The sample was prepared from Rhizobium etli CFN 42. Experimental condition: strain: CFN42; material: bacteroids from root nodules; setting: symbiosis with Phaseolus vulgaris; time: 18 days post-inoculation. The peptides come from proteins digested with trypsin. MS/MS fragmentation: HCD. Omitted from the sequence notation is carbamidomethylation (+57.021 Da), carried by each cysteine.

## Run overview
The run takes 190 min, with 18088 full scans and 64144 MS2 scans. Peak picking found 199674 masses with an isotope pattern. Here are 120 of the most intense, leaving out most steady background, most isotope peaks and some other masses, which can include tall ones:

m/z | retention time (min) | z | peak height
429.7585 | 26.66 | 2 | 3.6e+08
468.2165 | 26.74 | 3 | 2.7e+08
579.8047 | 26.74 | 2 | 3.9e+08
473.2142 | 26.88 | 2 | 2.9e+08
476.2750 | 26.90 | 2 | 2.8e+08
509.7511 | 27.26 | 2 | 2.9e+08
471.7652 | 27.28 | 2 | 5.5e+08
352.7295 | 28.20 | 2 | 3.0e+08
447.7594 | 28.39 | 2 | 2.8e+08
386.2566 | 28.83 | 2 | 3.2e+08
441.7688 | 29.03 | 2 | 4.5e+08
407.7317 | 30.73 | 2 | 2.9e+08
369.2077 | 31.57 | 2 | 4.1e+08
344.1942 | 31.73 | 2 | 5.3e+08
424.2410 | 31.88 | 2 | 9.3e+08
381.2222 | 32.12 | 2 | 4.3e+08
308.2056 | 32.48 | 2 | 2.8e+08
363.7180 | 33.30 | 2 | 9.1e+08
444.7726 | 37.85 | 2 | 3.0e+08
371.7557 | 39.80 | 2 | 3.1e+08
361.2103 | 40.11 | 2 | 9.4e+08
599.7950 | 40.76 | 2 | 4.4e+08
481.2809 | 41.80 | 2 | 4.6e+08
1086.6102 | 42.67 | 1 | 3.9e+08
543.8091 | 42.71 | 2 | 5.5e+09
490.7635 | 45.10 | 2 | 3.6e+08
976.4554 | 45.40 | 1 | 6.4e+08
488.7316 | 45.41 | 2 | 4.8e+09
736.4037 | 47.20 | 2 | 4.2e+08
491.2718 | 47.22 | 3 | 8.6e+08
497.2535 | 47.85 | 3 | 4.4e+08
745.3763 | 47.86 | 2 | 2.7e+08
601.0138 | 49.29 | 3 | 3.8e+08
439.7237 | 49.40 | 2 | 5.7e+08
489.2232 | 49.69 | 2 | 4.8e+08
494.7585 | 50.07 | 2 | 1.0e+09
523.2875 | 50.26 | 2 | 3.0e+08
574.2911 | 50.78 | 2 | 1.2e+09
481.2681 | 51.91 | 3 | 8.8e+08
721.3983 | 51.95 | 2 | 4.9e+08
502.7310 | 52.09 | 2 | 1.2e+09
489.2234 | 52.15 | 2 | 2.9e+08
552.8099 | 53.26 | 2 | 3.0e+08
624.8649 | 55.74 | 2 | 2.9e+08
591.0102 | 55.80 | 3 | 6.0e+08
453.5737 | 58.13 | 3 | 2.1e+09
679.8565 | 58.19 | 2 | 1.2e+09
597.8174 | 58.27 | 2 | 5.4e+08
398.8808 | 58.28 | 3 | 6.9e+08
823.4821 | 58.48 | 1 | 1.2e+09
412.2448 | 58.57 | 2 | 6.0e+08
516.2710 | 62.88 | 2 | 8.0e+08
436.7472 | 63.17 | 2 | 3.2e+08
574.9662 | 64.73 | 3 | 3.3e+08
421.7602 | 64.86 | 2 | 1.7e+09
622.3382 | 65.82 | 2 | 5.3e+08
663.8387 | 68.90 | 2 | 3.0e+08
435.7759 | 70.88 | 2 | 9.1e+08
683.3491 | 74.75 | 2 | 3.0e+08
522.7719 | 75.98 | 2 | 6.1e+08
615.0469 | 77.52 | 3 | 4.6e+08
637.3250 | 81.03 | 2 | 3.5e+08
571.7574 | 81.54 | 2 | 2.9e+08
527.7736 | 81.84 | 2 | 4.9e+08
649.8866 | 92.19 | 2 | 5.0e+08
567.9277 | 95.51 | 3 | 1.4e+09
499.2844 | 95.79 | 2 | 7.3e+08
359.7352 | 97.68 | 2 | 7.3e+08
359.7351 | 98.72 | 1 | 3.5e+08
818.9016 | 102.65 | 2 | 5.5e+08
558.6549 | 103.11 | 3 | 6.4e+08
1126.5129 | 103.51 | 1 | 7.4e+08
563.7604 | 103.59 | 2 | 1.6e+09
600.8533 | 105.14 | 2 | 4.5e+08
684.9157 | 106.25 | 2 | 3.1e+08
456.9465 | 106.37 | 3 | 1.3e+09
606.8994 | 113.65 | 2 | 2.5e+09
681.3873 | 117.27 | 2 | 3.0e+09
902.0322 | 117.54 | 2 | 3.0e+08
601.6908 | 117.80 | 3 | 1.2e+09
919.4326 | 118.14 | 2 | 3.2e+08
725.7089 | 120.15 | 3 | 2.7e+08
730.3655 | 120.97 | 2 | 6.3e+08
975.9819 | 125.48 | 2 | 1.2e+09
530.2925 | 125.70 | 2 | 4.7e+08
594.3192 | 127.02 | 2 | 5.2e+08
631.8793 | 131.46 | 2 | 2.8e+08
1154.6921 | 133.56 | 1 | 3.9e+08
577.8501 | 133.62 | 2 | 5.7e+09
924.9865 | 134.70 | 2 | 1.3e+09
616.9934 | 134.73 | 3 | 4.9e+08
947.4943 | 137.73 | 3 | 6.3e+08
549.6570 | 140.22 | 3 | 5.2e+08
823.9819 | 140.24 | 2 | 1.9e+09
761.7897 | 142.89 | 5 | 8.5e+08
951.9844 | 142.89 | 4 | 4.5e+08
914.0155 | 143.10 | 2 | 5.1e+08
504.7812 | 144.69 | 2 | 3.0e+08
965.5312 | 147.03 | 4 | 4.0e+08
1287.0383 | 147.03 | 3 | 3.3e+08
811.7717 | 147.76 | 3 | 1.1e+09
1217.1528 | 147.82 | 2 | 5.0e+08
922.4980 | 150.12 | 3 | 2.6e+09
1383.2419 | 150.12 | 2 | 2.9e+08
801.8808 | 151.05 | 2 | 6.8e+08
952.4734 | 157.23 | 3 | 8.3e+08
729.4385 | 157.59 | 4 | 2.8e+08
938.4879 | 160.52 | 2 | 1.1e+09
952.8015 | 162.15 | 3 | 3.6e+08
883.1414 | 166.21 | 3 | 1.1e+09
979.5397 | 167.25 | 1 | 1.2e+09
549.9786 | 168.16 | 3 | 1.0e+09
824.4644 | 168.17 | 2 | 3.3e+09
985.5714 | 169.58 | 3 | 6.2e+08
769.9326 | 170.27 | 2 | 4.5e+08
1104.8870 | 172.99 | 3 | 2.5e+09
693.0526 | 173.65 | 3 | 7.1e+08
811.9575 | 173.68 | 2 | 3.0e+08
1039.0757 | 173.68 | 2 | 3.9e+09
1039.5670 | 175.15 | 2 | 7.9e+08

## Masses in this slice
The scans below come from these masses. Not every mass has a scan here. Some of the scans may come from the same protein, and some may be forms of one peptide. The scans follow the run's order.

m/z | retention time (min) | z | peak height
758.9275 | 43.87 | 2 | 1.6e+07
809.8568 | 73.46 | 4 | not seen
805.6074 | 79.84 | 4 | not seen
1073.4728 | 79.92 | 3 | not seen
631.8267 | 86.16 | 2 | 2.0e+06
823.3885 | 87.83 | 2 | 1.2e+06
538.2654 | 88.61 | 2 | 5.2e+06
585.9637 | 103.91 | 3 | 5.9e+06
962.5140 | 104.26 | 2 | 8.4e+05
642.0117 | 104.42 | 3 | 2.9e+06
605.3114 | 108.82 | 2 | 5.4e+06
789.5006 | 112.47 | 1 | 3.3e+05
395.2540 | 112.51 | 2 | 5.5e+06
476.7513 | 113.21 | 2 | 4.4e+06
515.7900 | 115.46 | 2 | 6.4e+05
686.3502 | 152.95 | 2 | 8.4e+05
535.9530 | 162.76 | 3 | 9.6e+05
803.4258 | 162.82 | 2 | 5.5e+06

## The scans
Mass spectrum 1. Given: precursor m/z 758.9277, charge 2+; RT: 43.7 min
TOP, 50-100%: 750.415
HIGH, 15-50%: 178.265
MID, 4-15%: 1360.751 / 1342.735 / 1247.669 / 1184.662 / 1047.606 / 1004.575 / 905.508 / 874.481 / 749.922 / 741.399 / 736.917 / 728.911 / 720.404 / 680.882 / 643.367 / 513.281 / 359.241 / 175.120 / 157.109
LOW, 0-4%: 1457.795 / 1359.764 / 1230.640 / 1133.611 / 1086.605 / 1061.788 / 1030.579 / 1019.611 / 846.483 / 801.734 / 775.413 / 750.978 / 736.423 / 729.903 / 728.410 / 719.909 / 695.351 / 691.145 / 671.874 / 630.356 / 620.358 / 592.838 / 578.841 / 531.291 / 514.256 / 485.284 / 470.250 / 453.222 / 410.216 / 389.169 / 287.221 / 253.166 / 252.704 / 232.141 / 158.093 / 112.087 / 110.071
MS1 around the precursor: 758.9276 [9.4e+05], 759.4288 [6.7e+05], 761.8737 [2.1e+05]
Likeliest peptide: unknown

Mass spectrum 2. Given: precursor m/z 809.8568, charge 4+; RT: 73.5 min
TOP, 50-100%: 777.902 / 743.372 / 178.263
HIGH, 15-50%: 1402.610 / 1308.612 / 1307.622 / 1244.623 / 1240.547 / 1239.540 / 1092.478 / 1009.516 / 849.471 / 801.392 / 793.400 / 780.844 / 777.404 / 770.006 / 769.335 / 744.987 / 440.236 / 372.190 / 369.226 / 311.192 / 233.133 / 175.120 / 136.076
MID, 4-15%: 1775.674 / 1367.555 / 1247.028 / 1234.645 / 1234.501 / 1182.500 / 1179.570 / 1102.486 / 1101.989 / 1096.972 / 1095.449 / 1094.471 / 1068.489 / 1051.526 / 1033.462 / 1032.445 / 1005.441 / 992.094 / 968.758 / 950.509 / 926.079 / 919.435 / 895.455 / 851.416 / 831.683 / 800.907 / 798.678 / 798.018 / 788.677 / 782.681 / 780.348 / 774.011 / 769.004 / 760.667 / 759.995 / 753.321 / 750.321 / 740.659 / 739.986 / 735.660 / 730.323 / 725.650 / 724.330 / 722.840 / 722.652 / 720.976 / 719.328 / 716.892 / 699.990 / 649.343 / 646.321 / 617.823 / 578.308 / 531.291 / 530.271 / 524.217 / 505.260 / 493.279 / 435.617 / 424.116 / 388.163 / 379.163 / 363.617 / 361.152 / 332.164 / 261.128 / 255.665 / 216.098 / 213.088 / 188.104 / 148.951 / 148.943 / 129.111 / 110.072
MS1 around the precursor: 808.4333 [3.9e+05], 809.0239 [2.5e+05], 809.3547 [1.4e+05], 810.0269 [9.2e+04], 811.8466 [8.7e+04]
Likeliest peptide: M(ox)IAEGHEVANHTMTHPDLSDCEPDEVQR selected as M+2
Confidence in the match: probable
Alternative assignments: -
Protein: Chitooligosaccharide deacetylase (RHE_PD00282, Q8KLG4)
Fragment matches: 175.120 y(1), 531.291 y(4), 646.321 y(5), 743.372 y(6), 372.190 y(6)^2+, 1032.445 y(8), 1234.501 y(10), 780.348 y(13)^2+, 992.094 y(26)^3+, 261.128 b(2), 332.164 b(3), 1068.489 b(10), 719.328 b(13)^2+, 1101.989 b(20)^2+, 233.133 a(2), 110.072 immonium H, 780.844 y(13)^2+ isotope, 1102.486 b(20)^2+ isotope

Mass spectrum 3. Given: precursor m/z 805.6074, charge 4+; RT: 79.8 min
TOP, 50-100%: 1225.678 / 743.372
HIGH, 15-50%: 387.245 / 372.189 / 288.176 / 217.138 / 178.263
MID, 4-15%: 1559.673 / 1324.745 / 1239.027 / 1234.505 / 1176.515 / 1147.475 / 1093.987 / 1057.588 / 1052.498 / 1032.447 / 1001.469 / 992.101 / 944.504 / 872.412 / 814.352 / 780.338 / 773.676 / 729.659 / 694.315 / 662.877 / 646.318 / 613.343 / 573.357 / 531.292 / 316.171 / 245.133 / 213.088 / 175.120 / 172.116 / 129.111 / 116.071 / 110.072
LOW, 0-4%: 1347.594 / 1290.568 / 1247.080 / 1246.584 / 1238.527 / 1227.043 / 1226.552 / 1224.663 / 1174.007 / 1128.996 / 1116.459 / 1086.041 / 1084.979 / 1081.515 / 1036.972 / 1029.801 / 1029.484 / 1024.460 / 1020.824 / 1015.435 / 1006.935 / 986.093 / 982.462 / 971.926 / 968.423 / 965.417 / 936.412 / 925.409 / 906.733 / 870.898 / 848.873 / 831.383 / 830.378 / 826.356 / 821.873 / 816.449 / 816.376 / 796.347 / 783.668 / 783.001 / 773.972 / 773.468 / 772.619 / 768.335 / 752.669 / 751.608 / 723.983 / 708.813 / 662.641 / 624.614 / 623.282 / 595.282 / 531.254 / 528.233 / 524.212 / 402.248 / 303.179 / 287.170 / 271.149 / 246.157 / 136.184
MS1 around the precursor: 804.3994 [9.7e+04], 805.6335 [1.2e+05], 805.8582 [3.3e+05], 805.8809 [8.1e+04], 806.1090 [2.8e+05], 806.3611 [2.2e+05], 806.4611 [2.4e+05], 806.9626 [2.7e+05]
Likeliest peptide: MIAEGHEVANHTMTHPDLSDCEPDEVQR selected as M+1
Confidence in the match: secure
Alternative assignments: -
Protein: Chitooligosaccharide deacetylase (RHE_PD00282, Q8KLG4)
Fragment matches: 175.120 y(1), 303.179 y(2), 402.248 y(3), 531.292 y(4), 646.318 y(5), 743.372 y(6), 372.189 y(6)^2+, 872.412 y(7), 1032.447 y(8), 1147.475 y(9), 1234.505 y(10), 1347.594 y(11), 1559.673 y(13), 780.338 y(13)^2+, 848.873 y(14)^2+, 1015.435 y(17)^2+, 1176.515 y(20)^2+, 1290.568 y(22)^2+, 925.409 y(24)^3+, 968.423 y(25)^3+, 992.101 y(26)^3+, 1029.801 y(27)^3+, 245.133 b(2), 316.171 b(3), 768.335 b(7), 1052.498 b(10), 595.282 b(11)^2+, 830.378 b(15)^2+, 936.412 b(17)^2+, 624.614 b(17)^3+, 1093.987 b(20)^2+, 729.659 b(20)^3+, 1174.007 b(21)^2+, 783.001 b(21)^3+, 1238.527 b(22)^2+, 1006.935 y(17)-NH3^2+, 821.873 b(15)-NH3^2+, 1084.979 b(20)-H2O^2+, 217.138 a(2), 288.176 a(3), 213.088 int PD, 528.233 int PDLSD, 110.072 immonium H, 1239.027 b(22)^2+ isotope

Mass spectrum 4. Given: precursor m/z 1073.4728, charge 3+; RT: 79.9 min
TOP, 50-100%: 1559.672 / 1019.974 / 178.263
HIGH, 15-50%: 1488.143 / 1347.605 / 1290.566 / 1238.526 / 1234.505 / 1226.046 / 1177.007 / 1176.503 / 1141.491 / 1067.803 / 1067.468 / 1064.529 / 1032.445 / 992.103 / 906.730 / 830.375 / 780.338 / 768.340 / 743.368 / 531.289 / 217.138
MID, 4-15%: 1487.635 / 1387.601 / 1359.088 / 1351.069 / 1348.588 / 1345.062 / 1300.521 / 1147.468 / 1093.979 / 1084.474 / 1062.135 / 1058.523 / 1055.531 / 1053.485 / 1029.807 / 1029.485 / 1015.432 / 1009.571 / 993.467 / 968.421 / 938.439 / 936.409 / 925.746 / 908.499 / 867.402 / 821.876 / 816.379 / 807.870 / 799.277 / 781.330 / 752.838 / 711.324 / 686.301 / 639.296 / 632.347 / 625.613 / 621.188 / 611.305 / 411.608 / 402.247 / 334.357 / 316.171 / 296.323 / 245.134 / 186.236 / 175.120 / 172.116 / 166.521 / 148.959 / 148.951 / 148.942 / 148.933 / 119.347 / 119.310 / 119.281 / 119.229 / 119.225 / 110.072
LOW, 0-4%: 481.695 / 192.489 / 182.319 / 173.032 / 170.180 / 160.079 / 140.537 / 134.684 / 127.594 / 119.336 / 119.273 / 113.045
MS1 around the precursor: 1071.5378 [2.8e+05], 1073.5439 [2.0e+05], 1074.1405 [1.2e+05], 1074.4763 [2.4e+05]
Likeliest peptide: MIAEGHEVANHTMTHPDLSDCEPDEVQR
Confidence in the match: secure
Alternative assignments: -
Protein: Chitooligosaccharide deacetylase (RHE_PD00282, Q8KLG4)
Fragment matches: 175.120 y(1), 402.247 y(3), 531.289 y(4), 743.368 y(6), 1032.445 y(8), 1147.468 y(9), 1234.505 y(10), 1347.605 y(11), 1559.672 y(13), 780.338 y(13)^2+, 1015.432 y(17)^2+, 1176.503 y(20)^2+, 1226.046 y(21)^2+, 1359.088 y(23)^2+, 1387.601 y(24)^2+, 968.421 y(25)^3+, 1487.635 y(26)^2+, 992.103 y(26)^3+, 245.134 b(2), 316.171 b(3), 639.296 b(6), 768.340 b(7), 867.402 b(8), 938.439 b(9), 711.324 b(13)^2+, 830.375 b(15)^2+, 936.409 b(17)^2+, 1093.979 b(20)^2+, 1238.526 b(22)^2+, 752.838 b(14)-H2O^2+, 217.138 a(2), 1067.468 precursor-H2O^3+, 1067.803 precursor-NH3^3+, 110.072 immonium H, 1177.007 y(20)^2+ isotope, 1488.143 y(26)^2+ isotope

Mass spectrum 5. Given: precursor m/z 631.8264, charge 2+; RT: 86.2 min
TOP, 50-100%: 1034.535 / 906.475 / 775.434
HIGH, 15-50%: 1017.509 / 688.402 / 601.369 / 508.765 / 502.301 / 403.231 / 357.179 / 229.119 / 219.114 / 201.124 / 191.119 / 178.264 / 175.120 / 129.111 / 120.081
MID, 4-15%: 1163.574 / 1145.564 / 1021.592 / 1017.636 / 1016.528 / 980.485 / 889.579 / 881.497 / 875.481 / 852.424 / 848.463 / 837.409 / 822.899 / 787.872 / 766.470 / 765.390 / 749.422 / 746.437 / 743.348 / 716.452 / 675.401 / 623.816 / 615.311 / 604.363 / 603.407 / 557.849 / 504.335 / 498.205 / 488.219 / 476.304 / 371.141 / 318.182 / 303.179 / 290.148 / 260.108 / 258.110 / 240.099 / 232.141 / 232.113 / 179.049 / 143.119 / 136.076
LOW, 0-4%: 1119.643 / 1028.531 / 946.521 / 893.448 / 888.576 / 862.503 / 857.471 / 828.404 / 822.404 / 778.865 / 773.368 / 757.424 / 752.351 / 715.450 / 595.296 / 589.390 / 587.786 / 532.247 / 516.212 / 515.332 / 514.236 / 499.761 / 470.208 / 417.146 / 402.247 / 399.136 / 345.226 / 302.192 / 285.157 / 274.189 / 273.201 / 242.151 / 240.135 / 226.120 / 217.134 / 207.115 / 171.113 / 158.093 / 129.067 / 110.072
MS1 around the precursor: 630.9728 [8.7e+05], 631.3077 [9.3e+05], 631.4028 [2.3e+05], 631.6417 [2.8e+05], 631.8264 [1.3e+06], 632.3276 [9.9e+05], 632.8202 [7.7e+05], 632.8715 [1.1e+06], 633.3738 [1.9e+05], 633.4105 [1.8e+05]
Likeliest peptide: VEQMSSVVLDR
Confidence in the match: secure
Alternative assignments: -
Protein: Cytochrome c oxidase assembly protein CtaG (ctaG, Q2KBM0)
Fragment matches: 175.120 y(1), 290.148 y(2), 403.231 y(3), 502.301 y(4), 601.369 y(5), 688.402 y(6), 775.434 y(7), 906.475 y(8), 1034.535 y(9), 1163.574 y(10), 229.119 b(2), 357.179 b(3), 488.219 b(4), 158.093 y(1)-NH3, 757.424 y(7)-H2O, 1016.528 y(9)-H2O, 1017.509 y(9)-NH3, 508.765 y(9)-H2O^2+, 1145.564 y(10)-H2O, 470.208 b(4)-H2O, 743.348 b(7)-H2O, 201.124 a(2), 232.113 int QM-CO, 240.099 int EQ-H2O, 258.110 int EQ, 260.108 int QM
Likely co-fragmented peptide: QGVQSSFADIGR, charge 2, m/z 632.82; its peaks: 232.141 y(2), 285.157 b(3), 345.226 y(3), 765.390 y(7), 852.424 y(8), 980.485 y(9)

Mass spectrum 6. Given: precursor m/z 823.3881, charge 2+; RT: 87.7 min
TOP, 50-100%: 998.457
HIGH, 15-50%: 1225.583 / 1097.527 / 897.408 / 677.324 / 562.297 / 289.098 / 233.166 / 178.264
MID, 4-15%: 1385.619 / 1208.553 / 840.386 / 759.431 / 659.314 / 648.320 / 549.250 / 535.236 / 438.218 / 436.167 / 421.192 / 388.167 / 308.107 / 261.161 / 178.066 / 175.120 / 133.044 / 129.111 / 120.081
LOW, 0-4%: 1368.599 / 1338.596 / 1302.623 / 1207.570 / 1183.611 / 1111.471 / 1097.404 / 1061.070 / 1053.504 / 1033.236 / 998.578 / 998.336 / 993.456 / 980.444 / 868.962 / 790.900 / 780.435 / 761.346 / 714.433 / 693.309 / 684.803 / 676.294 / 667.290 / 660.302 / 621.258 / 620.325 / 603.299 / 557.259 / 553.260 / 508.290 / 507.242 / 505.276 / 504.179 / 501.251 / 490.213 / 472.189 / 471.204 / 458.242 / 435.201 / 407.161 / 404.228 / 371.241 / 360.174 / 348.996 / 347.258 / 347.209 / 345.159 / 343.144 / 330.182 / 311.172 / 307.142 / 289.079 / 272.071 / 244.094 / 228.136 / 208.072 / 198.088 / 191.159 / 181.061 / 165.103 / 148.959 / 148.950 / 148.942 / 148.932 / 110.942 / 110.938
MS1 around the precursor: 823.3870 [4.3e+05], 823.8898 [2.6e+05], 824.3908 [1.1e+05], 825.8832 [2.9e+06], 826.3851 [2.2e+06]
Likeliest peptide: IFCQVTGYN(deam)GTTQR
Confidence in the match: secure
Alternative assignments: -
Protein: Cytochrome c oxidase assembly protein CtaG (ctaG, Q2KBM0)
Fragment matches: 175.120 y(1), 404.228 y(3), 505.276 y(4), 562.297 y(5), 677.324 y(6), 840.386 y(7), 897.408 y(8), 998.457 y(9), 1097.527 y(10), 1225.583 y(11), 1385.619 y(12), 693.309 y(12)^2+, 261.161 b(2), 421.192 b(3), 549.250 b(4), 648.320 b(5), 659.314 y(6)-H2O, 660.302 y(6)-NH3, 980.444 y(9)-H2O, 1207.570 y(11)-H2O, 1208.553 y(11)-NH3, 1368.599 y(12)-NH3, 684.803 y(12)-NH3^2+, 233.166 a(2), 620.325 a(5), 228.136 int QV, 289.098 int CQ, 308.107 int FC, 388.167 int CQV, 436.167 int FCQ, 535.236 int FCQV, 120.081 immonium F, 133.044 immonium C(cam)

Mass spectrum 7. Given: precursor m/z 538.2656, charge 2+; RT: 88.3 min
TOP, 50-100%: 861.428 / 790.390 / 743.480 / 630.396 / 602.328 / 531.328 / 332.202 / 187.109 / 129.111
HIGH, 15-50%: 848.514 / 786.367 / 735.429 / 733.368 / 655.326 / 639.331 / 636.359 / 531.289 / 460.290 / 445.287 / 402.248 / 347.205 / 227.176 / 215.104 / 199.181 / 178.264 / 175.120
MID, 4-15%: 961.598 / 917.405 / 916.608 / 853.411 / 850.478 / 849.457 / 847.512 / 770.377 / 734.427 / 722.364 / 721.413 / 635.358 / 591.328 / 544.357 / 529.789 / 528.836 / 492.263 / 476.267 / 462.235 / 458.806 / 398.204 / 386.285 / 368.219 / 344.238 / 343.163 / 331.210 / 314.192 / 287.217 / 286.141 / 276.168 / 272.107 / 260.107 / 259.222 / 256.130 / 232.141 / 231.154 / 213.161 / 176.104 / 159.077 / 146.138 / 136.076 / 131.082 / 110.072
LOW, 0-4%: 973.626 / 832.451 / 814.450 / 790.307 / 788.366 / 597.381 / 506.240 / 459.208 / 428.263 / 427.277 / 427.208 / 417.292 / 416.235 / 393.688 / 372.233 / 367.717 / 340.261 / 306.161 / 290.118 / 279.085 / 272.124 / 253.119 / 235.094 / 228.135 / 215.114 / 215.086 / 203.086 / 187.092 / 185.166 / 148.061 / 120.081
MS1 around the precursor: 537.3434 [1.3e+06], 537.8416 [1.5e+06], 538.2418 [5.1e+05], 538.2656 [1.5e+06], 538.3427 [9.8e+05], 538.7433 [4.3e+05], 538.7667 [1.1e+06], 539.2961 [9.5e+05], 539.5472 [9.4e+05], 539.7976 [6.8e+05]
Likeliest peptide: DVAGMAEAVGR
Confidence in the match: secure
Alternative assignments: -
Protein: Glycosyltransferase protein (pssS, Q2K5A9)
Fragment matches: 175.120 y(1), 232.141 y(2), 331.210 y(3), 402.248 y(4), 531.289 y(5), 602.328 y(6), 733.368 y(7), 790.390 y(8), 861.428 y(9), 215.104 b(2), 286.141 b(3), 343.163 b(4), 215.114 y(2)-NH3, 187.109 a(2), 228.135 int VAG, 260.107 int AGM, 272.124 int AEA
Likely co-fragmented peptide: ASMM(ox)YGLMR, charge 2, m/z 538.24; its peaks: 159.077 b(2), 290.118 b(3), 306.161 y(2), 476.267 y(4), 639.331 y(5), 786.367 y(6), 917.405 y(7)

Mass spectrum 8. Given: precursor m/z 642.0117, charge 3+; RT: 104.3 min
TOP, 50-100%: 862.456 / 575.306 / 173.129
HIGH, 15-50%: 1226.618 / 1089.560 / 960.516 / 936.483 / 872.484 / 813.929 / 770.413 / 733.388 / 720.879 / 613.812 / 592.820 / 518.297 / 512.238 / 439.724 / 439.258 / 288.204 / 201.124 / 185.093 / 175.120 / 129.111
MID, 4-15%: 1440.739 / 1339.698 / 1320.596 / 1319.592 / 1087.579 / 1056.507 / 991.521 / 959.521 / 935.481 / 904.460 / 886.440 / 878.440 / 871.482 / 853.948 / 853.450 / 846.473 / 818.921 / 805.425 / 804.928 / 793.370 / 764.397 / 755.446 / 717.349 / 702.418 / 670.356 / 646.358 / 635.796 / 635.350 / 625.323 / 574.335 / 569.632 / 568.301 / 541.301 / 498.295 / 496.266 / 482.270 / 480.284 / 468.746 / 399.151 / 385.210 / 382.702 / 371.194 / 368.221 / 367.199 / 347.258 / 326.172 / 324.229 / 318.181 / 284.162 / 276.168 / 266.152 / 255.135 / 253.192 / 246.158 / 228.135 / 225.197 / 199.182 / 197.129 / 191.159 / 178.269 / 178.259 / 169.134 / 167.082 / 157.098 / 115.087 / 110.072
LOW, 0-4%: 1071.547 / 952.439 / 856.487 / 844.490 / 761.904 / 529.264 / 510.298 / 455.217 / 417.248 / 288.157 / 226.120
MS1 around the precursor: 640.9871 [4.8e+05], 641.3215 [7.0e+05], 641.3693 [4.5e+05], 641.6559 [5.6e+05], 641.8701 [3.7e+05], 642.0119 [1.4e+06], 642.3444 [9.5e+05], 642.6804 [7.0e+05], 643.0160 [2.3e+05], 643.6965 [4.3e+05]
Likeliest peptide: SLPSVTIHENLSQTEIR
Confidence in the match: secure
Alternative assignments: -
Protein: Glycosyltransferase protein (pssS, Q2K5A9)
Fragment matches: 175.120 y(1), 288.204 y(2), 417.248 y(3), 518.297 y(4), 646.358 y(5), 733.388 y(6), 367.199 y(6)^2+, 846.473 y(7), 960.516 y(8), 1089.560 y(9), 1226.618 y(10), 613.812 y(10)^2+, 1339.698 y(11), 670.356 y(11)^2+, 1440.739 y(12), 720.879 y(12)^2+, 770.413 y(13)^2+, 813.929 y(14)^2+, 862.456 y(15)^2+, 575.306 y(15)^3+, 201.124 b(2), 385.210 b(4), 818.921 b(15)^2+, 1071.547 y(9)-H2O, 761.904 y(13)-NH3^2+, 804.928 y(14)-H2O^2+, 805.425 y(14)-NH3^2+, 853.450 y(15)-H2O^2+, 853.948 y(15)-NH3^2+, 173.129 a(2), 157.098 int PS-CO, 167.082 int PS-H2O, 185.093 int PS, 228.135 int NL, 266.152 int PSV-H2O, 284.162 int PSV, 288.157 int SVT, 498.295 int PSVTI, 635.350 int PSVTIH, 110.072 immonium H

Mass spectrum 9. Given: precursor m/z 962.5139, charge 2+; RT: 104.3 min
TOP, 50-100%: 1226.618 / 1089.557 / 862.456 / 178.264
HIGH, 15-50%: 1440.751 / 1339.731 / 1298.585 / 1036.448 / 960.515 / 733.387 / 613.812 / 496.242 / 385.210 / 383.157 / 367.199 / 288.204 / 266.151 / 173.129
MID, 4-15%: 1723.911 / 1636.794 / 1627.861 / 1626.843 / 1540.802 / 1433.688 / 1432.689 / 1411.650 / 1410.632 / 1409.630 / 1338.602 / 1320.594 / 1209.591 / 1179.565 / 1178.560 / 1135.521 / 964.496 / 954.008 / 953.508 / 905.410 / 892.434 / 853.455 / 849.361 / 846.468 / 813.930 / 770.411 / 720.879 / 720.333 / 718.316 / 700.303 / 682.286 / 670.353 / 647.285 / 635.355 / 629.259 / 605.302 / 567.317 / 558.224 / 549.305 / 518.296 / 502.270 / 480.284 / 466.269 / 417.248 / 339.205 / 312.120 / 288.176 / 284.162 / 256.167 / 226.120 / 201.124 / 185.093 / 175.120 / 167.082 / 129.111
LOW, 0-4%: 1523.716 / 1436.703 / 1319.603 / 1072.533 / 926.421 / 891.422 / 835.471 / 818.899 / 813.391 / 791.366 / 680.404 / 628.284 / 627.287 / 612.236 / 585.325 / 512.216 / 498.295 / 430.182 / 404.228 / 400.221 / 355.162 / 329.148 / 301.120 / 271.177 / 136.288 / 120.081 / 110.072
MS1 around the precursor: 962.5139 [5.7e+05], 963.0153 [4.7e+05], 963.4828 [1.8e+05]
The same neutral mass as scan 8, at another charge and at about the same time. The peaks in common include that scan's y(10), y(10)^2+, y(11)^2+, y(12), y(12)^2+, y(13)^2+, y(14)^2+ and y(15)^2+.
Likeliest peptide: SLPSVTIHENLSQTEIR
Confidence in the match: secure
Alternative assignments: -
Protein: Glycosyltransferase protein (pssS, Q2K5A9)
Fragment matches: 175.120 y(1), 288.204 y(2), 417.248 y(3), 518.296 y(4), 733.387 y(6), 846.468 y(7), 960.515 y(8), 1089.557 y(9), 1226.618 y(10), 613.812 y(10)^2+, 670.353 y(11)^2+, 1440.751 y(12), 720.879 y(12)^2+, 770.411 y(13)^2+, 1626.843 y(14), 813.930 y(14)^2+, 1723.911 y(15), 862.456 y(15)^2+, 201.124 b(2), 385.210 b(4), 585.325 b(6), 835.471 b(8), 271.177 y(2)-NH3, 400.221 y(3)-NH3, 1072.533 y(9)-NH3, 1209.591 y(10)-NH3, 605.302 y(10)-NH3^2+, 853.455 y(15)-H2O^2+, 367.199 b(4)-H2O, 466.269 b(5)-H2O, 567.317 b(6)-H2O, 680.404 b(7)-H2O, 173.129 a(2), 953.508 precursor-H2O^2+, 954.008 precursor-NH3^2+, 167.082 int PS-H2O, 185.093 int PS, 266.151 int PSV-H2O, 284.162 int PSV, 498.295 int PSVTI, 635.355 int PSVTIH, 110.072 immonium H
Likely co-fragmented peptide: GAGLTLACGSAACSAAVSAAR, charge 2, m/z 961.47; its peaks: 404.228 y(4), 892.434 y(9), 1178.560 y(13), 1338.602 y(14), 1409.630 y(15)

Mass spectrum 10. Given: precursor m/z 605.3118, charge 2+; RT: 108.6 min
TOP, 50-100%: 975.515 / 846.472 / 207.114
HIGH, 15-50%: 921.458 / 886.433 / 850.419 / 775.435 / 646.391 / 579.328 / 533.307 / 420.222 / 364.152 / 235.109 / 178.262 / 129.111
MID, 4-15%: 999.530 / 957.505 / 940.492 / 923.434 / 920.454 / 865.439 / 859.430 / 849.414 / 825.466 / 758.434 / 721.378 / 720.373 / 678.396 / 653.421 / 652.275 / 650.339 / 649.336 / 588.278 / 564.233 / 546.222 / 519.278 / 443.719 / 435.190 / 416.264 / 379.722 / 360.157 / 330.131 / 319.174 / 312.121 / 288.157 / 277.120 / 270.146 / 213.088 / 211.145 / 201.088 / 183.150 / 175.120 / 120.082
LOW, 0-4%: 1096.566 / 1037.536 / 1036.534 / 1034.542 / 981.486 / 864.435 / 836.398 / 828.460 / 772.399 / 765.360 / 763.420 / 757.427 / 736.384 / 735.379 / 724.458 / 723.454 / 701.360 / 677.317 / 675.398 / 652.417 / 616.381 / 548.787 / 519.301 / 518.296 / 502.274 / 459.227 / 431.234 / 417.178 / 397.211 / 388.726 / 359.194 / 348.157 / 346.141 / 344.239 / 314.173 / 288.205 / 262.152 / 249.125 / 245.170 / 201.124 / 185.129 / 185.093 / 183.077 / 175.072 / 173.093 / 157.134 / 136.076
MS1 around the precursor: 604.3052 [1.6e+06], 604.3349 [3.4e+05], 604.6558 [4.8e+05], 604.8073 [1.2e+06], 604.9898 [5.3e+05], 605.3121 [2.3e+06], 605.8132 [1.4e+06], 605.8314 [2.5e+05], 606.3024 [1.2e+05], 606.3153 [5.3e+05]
Likeliest peptide: SFEAEILTGSR
Confidence in the match: secure
Alternative assignments: -
Protein: Glycosyltransferase protein (pssS, Q2K5A9)
Fragment matches: 175.120 y(1), 262.152 y(2), 319.174 y(3), 420.222 y(4), 533.307 y(5), 646.391 y(6), 775.435 y(7), 846.472 y(8), 975.515 y(9), 235.109 b(2), 364.152 b(3), 435.190 b(4), 564.233 b(5), 677.317 b(6), 757.427 y(7)-H2O, 828.460 y(8)-H2O, 957.505 y(9)-H2O, 346.141 b(3)-H2O, 417.178 b(4)-H2O, 546.222 b(5)-H2O, 772.399 b(7)-H2O, 207.114 a(2), 173.093 int EA-CO, 183.077 int EA-H2O, 201.088 int EA, 249.125 int FE-CO, 277.120 int FE, 312.121 int EAE-H2O, 314.173 int AEI, 330.131 int EAE, 348.157 int FEA, 359.194 int LTGS, 120.082 immonium F

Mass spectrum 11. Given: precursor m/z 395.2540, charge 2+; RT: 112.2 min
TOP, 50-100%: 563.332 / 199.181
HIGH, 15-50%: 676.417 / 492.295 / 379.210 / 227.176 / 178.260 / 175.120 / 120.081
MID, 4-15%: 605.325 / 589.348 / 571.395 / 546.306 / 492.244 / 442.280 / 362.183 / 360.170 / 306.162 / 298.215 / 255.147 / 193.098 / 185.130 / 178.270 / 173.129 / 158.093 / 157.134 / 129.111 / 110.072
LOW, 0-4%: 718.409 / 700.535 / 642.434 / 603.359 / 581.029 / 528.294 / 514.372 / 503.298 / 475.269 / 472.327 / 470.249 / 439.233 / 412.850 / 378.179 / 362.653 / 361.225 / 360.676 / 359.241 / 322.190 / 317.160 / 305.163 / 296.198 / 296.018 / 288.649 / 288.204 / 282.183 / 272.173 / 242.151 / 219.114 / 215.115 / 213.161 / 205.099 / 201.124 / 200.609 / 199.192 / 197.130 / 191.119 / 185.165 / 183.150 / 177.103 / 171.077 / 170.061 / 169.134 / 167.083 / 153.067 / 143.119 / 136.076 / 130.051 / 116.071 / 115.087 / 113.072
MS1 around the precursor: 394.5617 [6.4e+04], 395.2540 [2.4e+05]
Likeliest peptide: LLALGFR
Confidence in the match: probable
Alternative assignments: LIALGFR, outside chance
I/L variants: identical fragment masses.
Protein: Glycosyltransferase protein (pssS, Q2K5A9)
Fragment matches (first sequence): 175.120 y(1), 322.190 y(2), 379.210 y(3), 492.295 y(4), 563.332 y(5), 676.417 y(6), 227.176 b(2), 298.215 b(3), 158.093 y(1)-NH3, 305.163 y(2)-NH3, 362.183 y(3)-NH3, 475.269 y(4)-NH3, 546.306 y(5)-NH3, 199.181 a(2), 157.134 int LA-CO, 177.103 int GF-CO, 185.130 int LA, 205.099 int GF, 242.151 int ALG, 120.081 immonium F

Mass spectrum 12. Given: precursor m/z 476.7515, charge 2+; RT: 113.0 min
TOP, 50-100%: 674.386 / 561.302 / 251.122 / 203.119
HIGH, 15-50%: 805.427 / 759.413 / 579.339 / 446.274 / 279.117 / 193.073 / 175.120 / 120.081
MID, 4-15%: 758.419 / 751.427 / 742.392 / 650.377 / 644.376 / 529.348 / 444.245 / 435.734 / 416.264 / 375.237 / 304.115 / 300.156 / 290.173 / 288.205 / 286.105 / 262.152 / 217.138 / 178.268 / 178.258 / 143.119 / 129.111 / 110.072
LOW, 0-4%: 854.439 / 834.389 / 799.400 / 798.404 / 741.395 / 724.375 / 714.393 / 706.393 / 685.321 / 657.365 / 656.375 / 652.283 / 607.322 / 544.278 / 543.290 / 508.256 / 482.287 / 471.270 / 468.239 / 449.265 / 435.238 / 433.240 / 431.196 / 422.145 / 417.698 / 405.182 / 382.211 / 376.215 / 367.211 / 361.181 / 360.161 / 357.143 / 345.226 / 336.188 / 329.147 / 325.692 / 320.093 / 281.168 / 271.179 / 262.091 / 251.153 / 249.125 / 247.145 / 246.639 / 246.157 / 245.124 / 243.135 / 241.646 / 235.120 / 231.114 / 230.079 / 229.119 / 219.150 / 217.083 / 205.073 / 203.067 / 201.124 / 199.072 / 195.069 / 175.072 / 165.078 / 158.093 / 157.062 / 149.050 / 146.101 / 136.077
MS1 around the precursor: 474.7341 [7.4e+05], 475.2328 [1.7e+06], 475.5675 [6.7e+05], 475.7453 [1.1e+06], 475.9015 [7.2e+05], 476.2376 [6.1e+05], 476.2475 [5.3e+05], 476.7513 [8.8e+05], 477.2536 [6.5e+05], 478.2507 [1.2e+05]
Likeliest peptide: FMIDALSR
Confidence in the match: secure
Alternative assignments: -
Protein: Glycosyltransferase protein (pssS, Q2K5A9)
Fragment matches: 175.120 y(1), 262.152 y(2), 375.237 y(3), 446.274 y(4), 561.302 y(5), 674.386 y(6), 805.427 y(7), 279.117 b(2), 158.093 y(1)-NH3, 245.124 y(2)-NH3, 543.290 y(5)-H2O, 544.278 y(5)-NH3, 656.375 y(6)-H2O, 657.365 y(6)-NH3, 251.122 a(2), 468.239 precursor-NH3^2+, 201.124 int LS, 229.119 int ID, 300.156 int IDA, 360.161 int MID, 431.196 int MIDA, 120.081 immonium F

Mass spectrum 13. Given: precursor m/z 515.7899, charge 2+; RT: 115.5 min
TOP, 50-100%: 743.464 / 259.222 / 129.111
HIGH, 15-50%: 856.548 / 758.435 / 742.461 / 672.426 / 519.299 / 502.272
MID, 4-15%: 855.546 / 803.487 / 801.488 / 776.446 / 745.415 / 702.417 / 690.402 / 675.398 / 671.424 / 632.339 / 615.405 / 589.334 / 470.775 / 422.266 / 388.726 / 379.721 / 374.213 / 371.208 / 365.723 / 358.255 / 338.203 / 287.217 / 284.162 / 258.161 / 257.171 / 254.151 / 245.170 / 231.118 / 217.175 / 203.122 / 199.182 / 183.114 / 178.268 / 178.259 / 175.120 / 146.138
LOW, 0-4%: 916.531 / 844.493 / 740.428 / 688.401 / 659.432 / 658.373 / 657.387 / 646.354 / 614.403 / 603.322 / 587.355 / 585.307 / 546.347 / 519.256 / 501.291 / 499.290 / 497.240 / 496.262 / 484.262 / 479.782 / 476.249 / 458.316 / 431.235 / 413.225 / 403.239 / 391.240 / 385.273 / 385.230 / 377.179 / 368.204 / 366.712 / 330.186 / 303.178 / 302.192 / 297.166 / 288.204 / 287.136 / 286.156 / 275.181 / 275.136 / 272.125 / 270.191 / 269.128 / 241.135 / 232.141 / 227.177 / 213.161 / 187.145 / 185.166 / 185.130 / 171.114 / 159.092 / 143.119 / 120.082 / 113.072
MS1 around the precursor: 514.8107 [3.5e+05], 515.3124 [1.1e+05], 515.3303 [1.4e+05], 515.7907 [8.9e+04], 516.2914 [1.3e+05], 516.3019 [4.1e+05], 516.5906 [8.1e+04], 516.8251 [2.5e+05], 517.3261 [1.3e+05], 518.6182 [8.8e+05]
Likeliest peptide: WVLLTDAGR
Confidence in the match: uncertain
Alternative assignments: WVVITEAGR, outside chance
The evidence is split between these peptides.
Fragment matches (first sequence): 175.120 y(1), 232.141 y(2), 303.178 y(3), 519.256 y(5), 632.339 y(6), 844.493 y(8), 286.156 b(2), 258.161 a(2), 159.092 immonium W
Likely co-fragmented peptide: MVVLLVSDR, charge 2, m/z 516.30; its peaks: 231.118 b(2), 330.186 b(3), 377.179 y(3), 476.249 y(4), 589.334 y(5), 702.417 y(6), 742.461 b(7), 801.488 y(7)

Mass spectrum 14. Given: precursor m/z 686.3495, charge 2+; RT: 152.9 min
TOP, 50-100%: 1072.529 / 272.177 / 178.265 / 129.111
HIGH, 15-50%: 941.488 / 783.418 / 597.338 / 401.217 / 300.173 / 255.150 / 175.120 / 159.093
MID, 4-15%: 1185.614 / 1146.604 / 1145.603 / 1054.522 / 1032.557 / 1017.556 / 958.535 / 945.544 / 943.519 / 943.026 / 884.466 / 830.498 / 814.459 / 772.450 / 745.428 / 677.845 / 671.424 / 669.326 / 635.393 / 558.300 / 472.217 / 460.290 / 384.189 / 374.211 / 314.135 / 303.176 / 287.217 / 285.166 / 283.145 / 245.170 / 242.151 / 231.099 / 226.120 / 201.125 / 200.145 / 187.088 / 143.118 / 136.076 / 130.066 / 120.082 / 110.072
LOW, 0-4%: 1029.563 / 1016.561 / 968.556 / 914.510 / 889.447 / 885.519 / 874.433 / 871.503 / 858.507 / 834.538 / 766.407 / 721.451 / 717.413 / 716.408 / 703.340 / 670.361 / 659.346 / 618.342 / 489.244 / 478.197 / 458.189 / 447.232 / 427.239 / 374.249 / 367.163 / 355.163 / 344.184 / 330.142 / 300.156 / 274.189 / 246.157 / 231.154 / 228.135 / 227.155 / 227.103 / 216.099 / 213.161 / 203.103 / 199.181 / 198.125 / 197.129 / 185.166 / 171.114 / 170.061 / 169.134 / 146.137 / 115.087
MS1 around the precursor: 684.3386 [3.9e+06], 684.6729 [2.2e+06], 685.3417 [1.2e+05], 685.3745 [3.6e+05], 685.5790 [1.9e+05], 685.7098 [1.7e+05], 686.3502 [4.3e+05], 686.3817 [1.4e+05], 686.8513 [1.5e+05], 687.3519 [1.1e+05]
Likeliest peptide: WIMGTWPVPER
Confidence in the match: secure
Alternative assignments: -
Protein: FAD assembly factor SdhE (RHE_CH02094, Q2K8F8)
Fragment matches: 175.120 y(1), 401.217 y(3), 597.338 y(5), 783.418 y(6), 884.466 y(7), 941.488 y(8), 1072.529 y(9), 1185.614 y(10), 300.173 b(2), 384.189 y(3)-NH3, 1054.522 y(9)-H2O, 272.177 a(2), 169.134 int PV-CO, 197.129 int PV, 227.103 int PE, 159.093 immonium W

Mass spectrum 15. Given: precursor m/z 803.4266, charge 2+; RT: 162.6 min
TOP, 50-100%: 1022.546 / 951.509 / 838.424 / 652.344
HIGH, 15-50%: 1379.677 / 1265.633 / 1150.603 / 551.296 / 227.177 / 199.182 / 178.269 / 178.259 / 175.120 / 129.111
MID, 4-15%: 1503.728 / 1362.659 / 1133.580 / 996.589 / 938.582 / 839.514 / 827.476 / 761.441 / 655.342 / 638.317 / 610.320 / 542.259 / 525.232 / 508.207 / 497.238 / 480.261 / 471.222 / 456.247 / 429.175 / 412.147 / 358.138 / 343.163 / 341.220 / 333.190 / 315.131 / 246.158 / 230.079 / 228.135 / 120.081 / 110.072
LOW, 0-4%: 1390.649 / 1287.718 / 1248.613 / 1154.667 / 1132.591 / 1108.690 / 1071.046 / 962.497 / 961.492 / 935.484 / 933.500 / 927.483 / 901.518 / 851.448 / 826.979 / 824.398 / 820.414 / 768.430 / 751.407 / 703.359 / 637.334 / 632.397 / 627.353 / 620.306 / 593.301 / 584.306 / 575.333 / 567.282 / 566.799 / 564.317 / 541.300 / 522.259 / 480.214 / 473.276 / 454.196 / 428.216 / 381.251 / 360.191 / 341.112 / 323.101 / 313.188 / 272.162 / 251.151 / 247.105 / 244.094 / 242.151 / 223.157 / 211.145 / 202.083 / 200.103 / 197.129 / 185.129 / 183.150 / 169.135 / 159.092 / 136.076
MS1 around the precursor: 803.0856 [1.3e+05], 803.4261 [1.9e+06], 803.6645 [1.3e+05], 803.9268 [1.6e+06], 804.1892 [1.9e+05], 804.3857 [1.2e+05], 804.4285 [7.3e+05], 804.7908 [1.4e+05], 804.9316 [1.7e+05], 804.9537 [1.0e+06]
Likeliest peptide: LLNDQALWTAFSAR
Confidence in the match: secure
Alternative assignments: -
Protein: Glycosyltransferase protein (pssS, Q2K5A9)
Fragment matches: 175.120 y(1), 246.158 y(2), 333.190 y(3), 480.261 y(4), 551.296 y(5), 652.344 y(6), 838.424 y(7), 951.509 y(8), 1022.546 y(9), 1150.603 y(10), 1265.633 y(11), 1379.677 y(12), 227.177 b(2), 341.220 b(3), 456.247 b(4), 584.306 b(5), 655.342 b(6), 768.430 b(7), 820.414 y(7)-H2O, 933.500 y(8)-H2O, 1132.591 y(10)-H2O, 1133.580 y(10)-NH3, 566.799 y(10)-H2O^2+, 1248.613 y(11)-NH3, 1362.659 y(12)-NH3, 567.282 b(5)-NH3, 637.334 b(6)-H2O, 638.317 b(6)-NH3, 751.407 b(7)-NH3, 199.182 a(2), 627.353 a(6), 185.129 int AL, 200.103 int QA, 202.083 int ND-CO, 228.135 int LN, 230.079 int ND, 244.094 int DQ, 313.188 int QAL, 315.131 int DQA, 343.163 int LND, 358.138 int NDQ, 428.216 int DQAL, 429.175 int NDQA, 471.222 int LNDQ, 120.081 immonium F, 159.092 immonium W

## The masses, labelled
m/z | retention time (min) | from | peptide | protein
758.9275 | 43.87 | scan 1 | not assigned | -
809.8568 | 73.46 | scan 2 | M(ox)IAEGHEVANHTMTHPDLSDCEPDEVQR selected as M+2 | Chitooligosaccharide deacetylase (Q8KLG4)
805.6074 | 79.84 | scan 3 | MIAEGHEVANHTMTHPDLSDCEPDEVQR selected as M+1 | Chitooligosaccharide deacetylase (Q8KLG4)
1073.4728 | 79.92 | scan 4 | MIAEGHEVANHTMTHPDLSDCEPDEVQR | Chitooligosaccharide deacetylase (Q8KLG4)
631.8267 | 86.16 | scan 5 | VEQMSSVVLDR | ctaG
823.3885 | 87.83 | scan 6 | IFCQVTGYN(deam)GTTQR | ctaG
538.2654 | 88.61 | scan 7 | DVAGMAEAVGR | pssS
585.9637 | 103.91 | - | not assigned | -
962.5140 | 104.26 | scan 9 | SLPSVTIHENLSQTEIR | pssS
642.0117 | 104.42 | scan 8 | SLPSVTIHENLSQTEIR | pssS
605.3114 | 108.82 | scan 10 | SFEAEILTGSR | pssS
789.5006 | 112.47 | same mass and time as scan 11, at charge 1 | LLALGFR | pssS
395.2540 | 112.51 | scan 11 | LLALGFR | pssS
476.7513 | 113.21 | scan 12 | FMIDALSR | pssS
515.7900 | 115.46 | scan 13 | WVLLTDAGR (uncertain) | -
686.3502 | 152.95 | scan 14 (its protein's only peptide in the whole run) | WIMGTWPVPER | FAD assembly factor SdhE (Q2K8F8) (rests on one peptide)
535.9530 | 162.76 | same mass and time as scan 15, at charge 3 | LLNDQALWTAFSAR | pssS
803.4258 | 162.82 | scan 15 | LLNDQALWTAFSAR | pssS

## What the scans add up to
- Scans 5 and 6: 2 peptides of Cytochrome c oxidase assembly protein CtaG (ctaG, Q2KBM0). These scans cover residues 42-66 of its 202 residues.
- Scans 7, 8, 9, 10, 11, 12 and 15: 6 peptides of Glycosyltransferase protein (pssS, Q2K5A9). These scans cover residues 28-38, 161-167, 209-216, 245-261 and 324-348 of its 383 residues.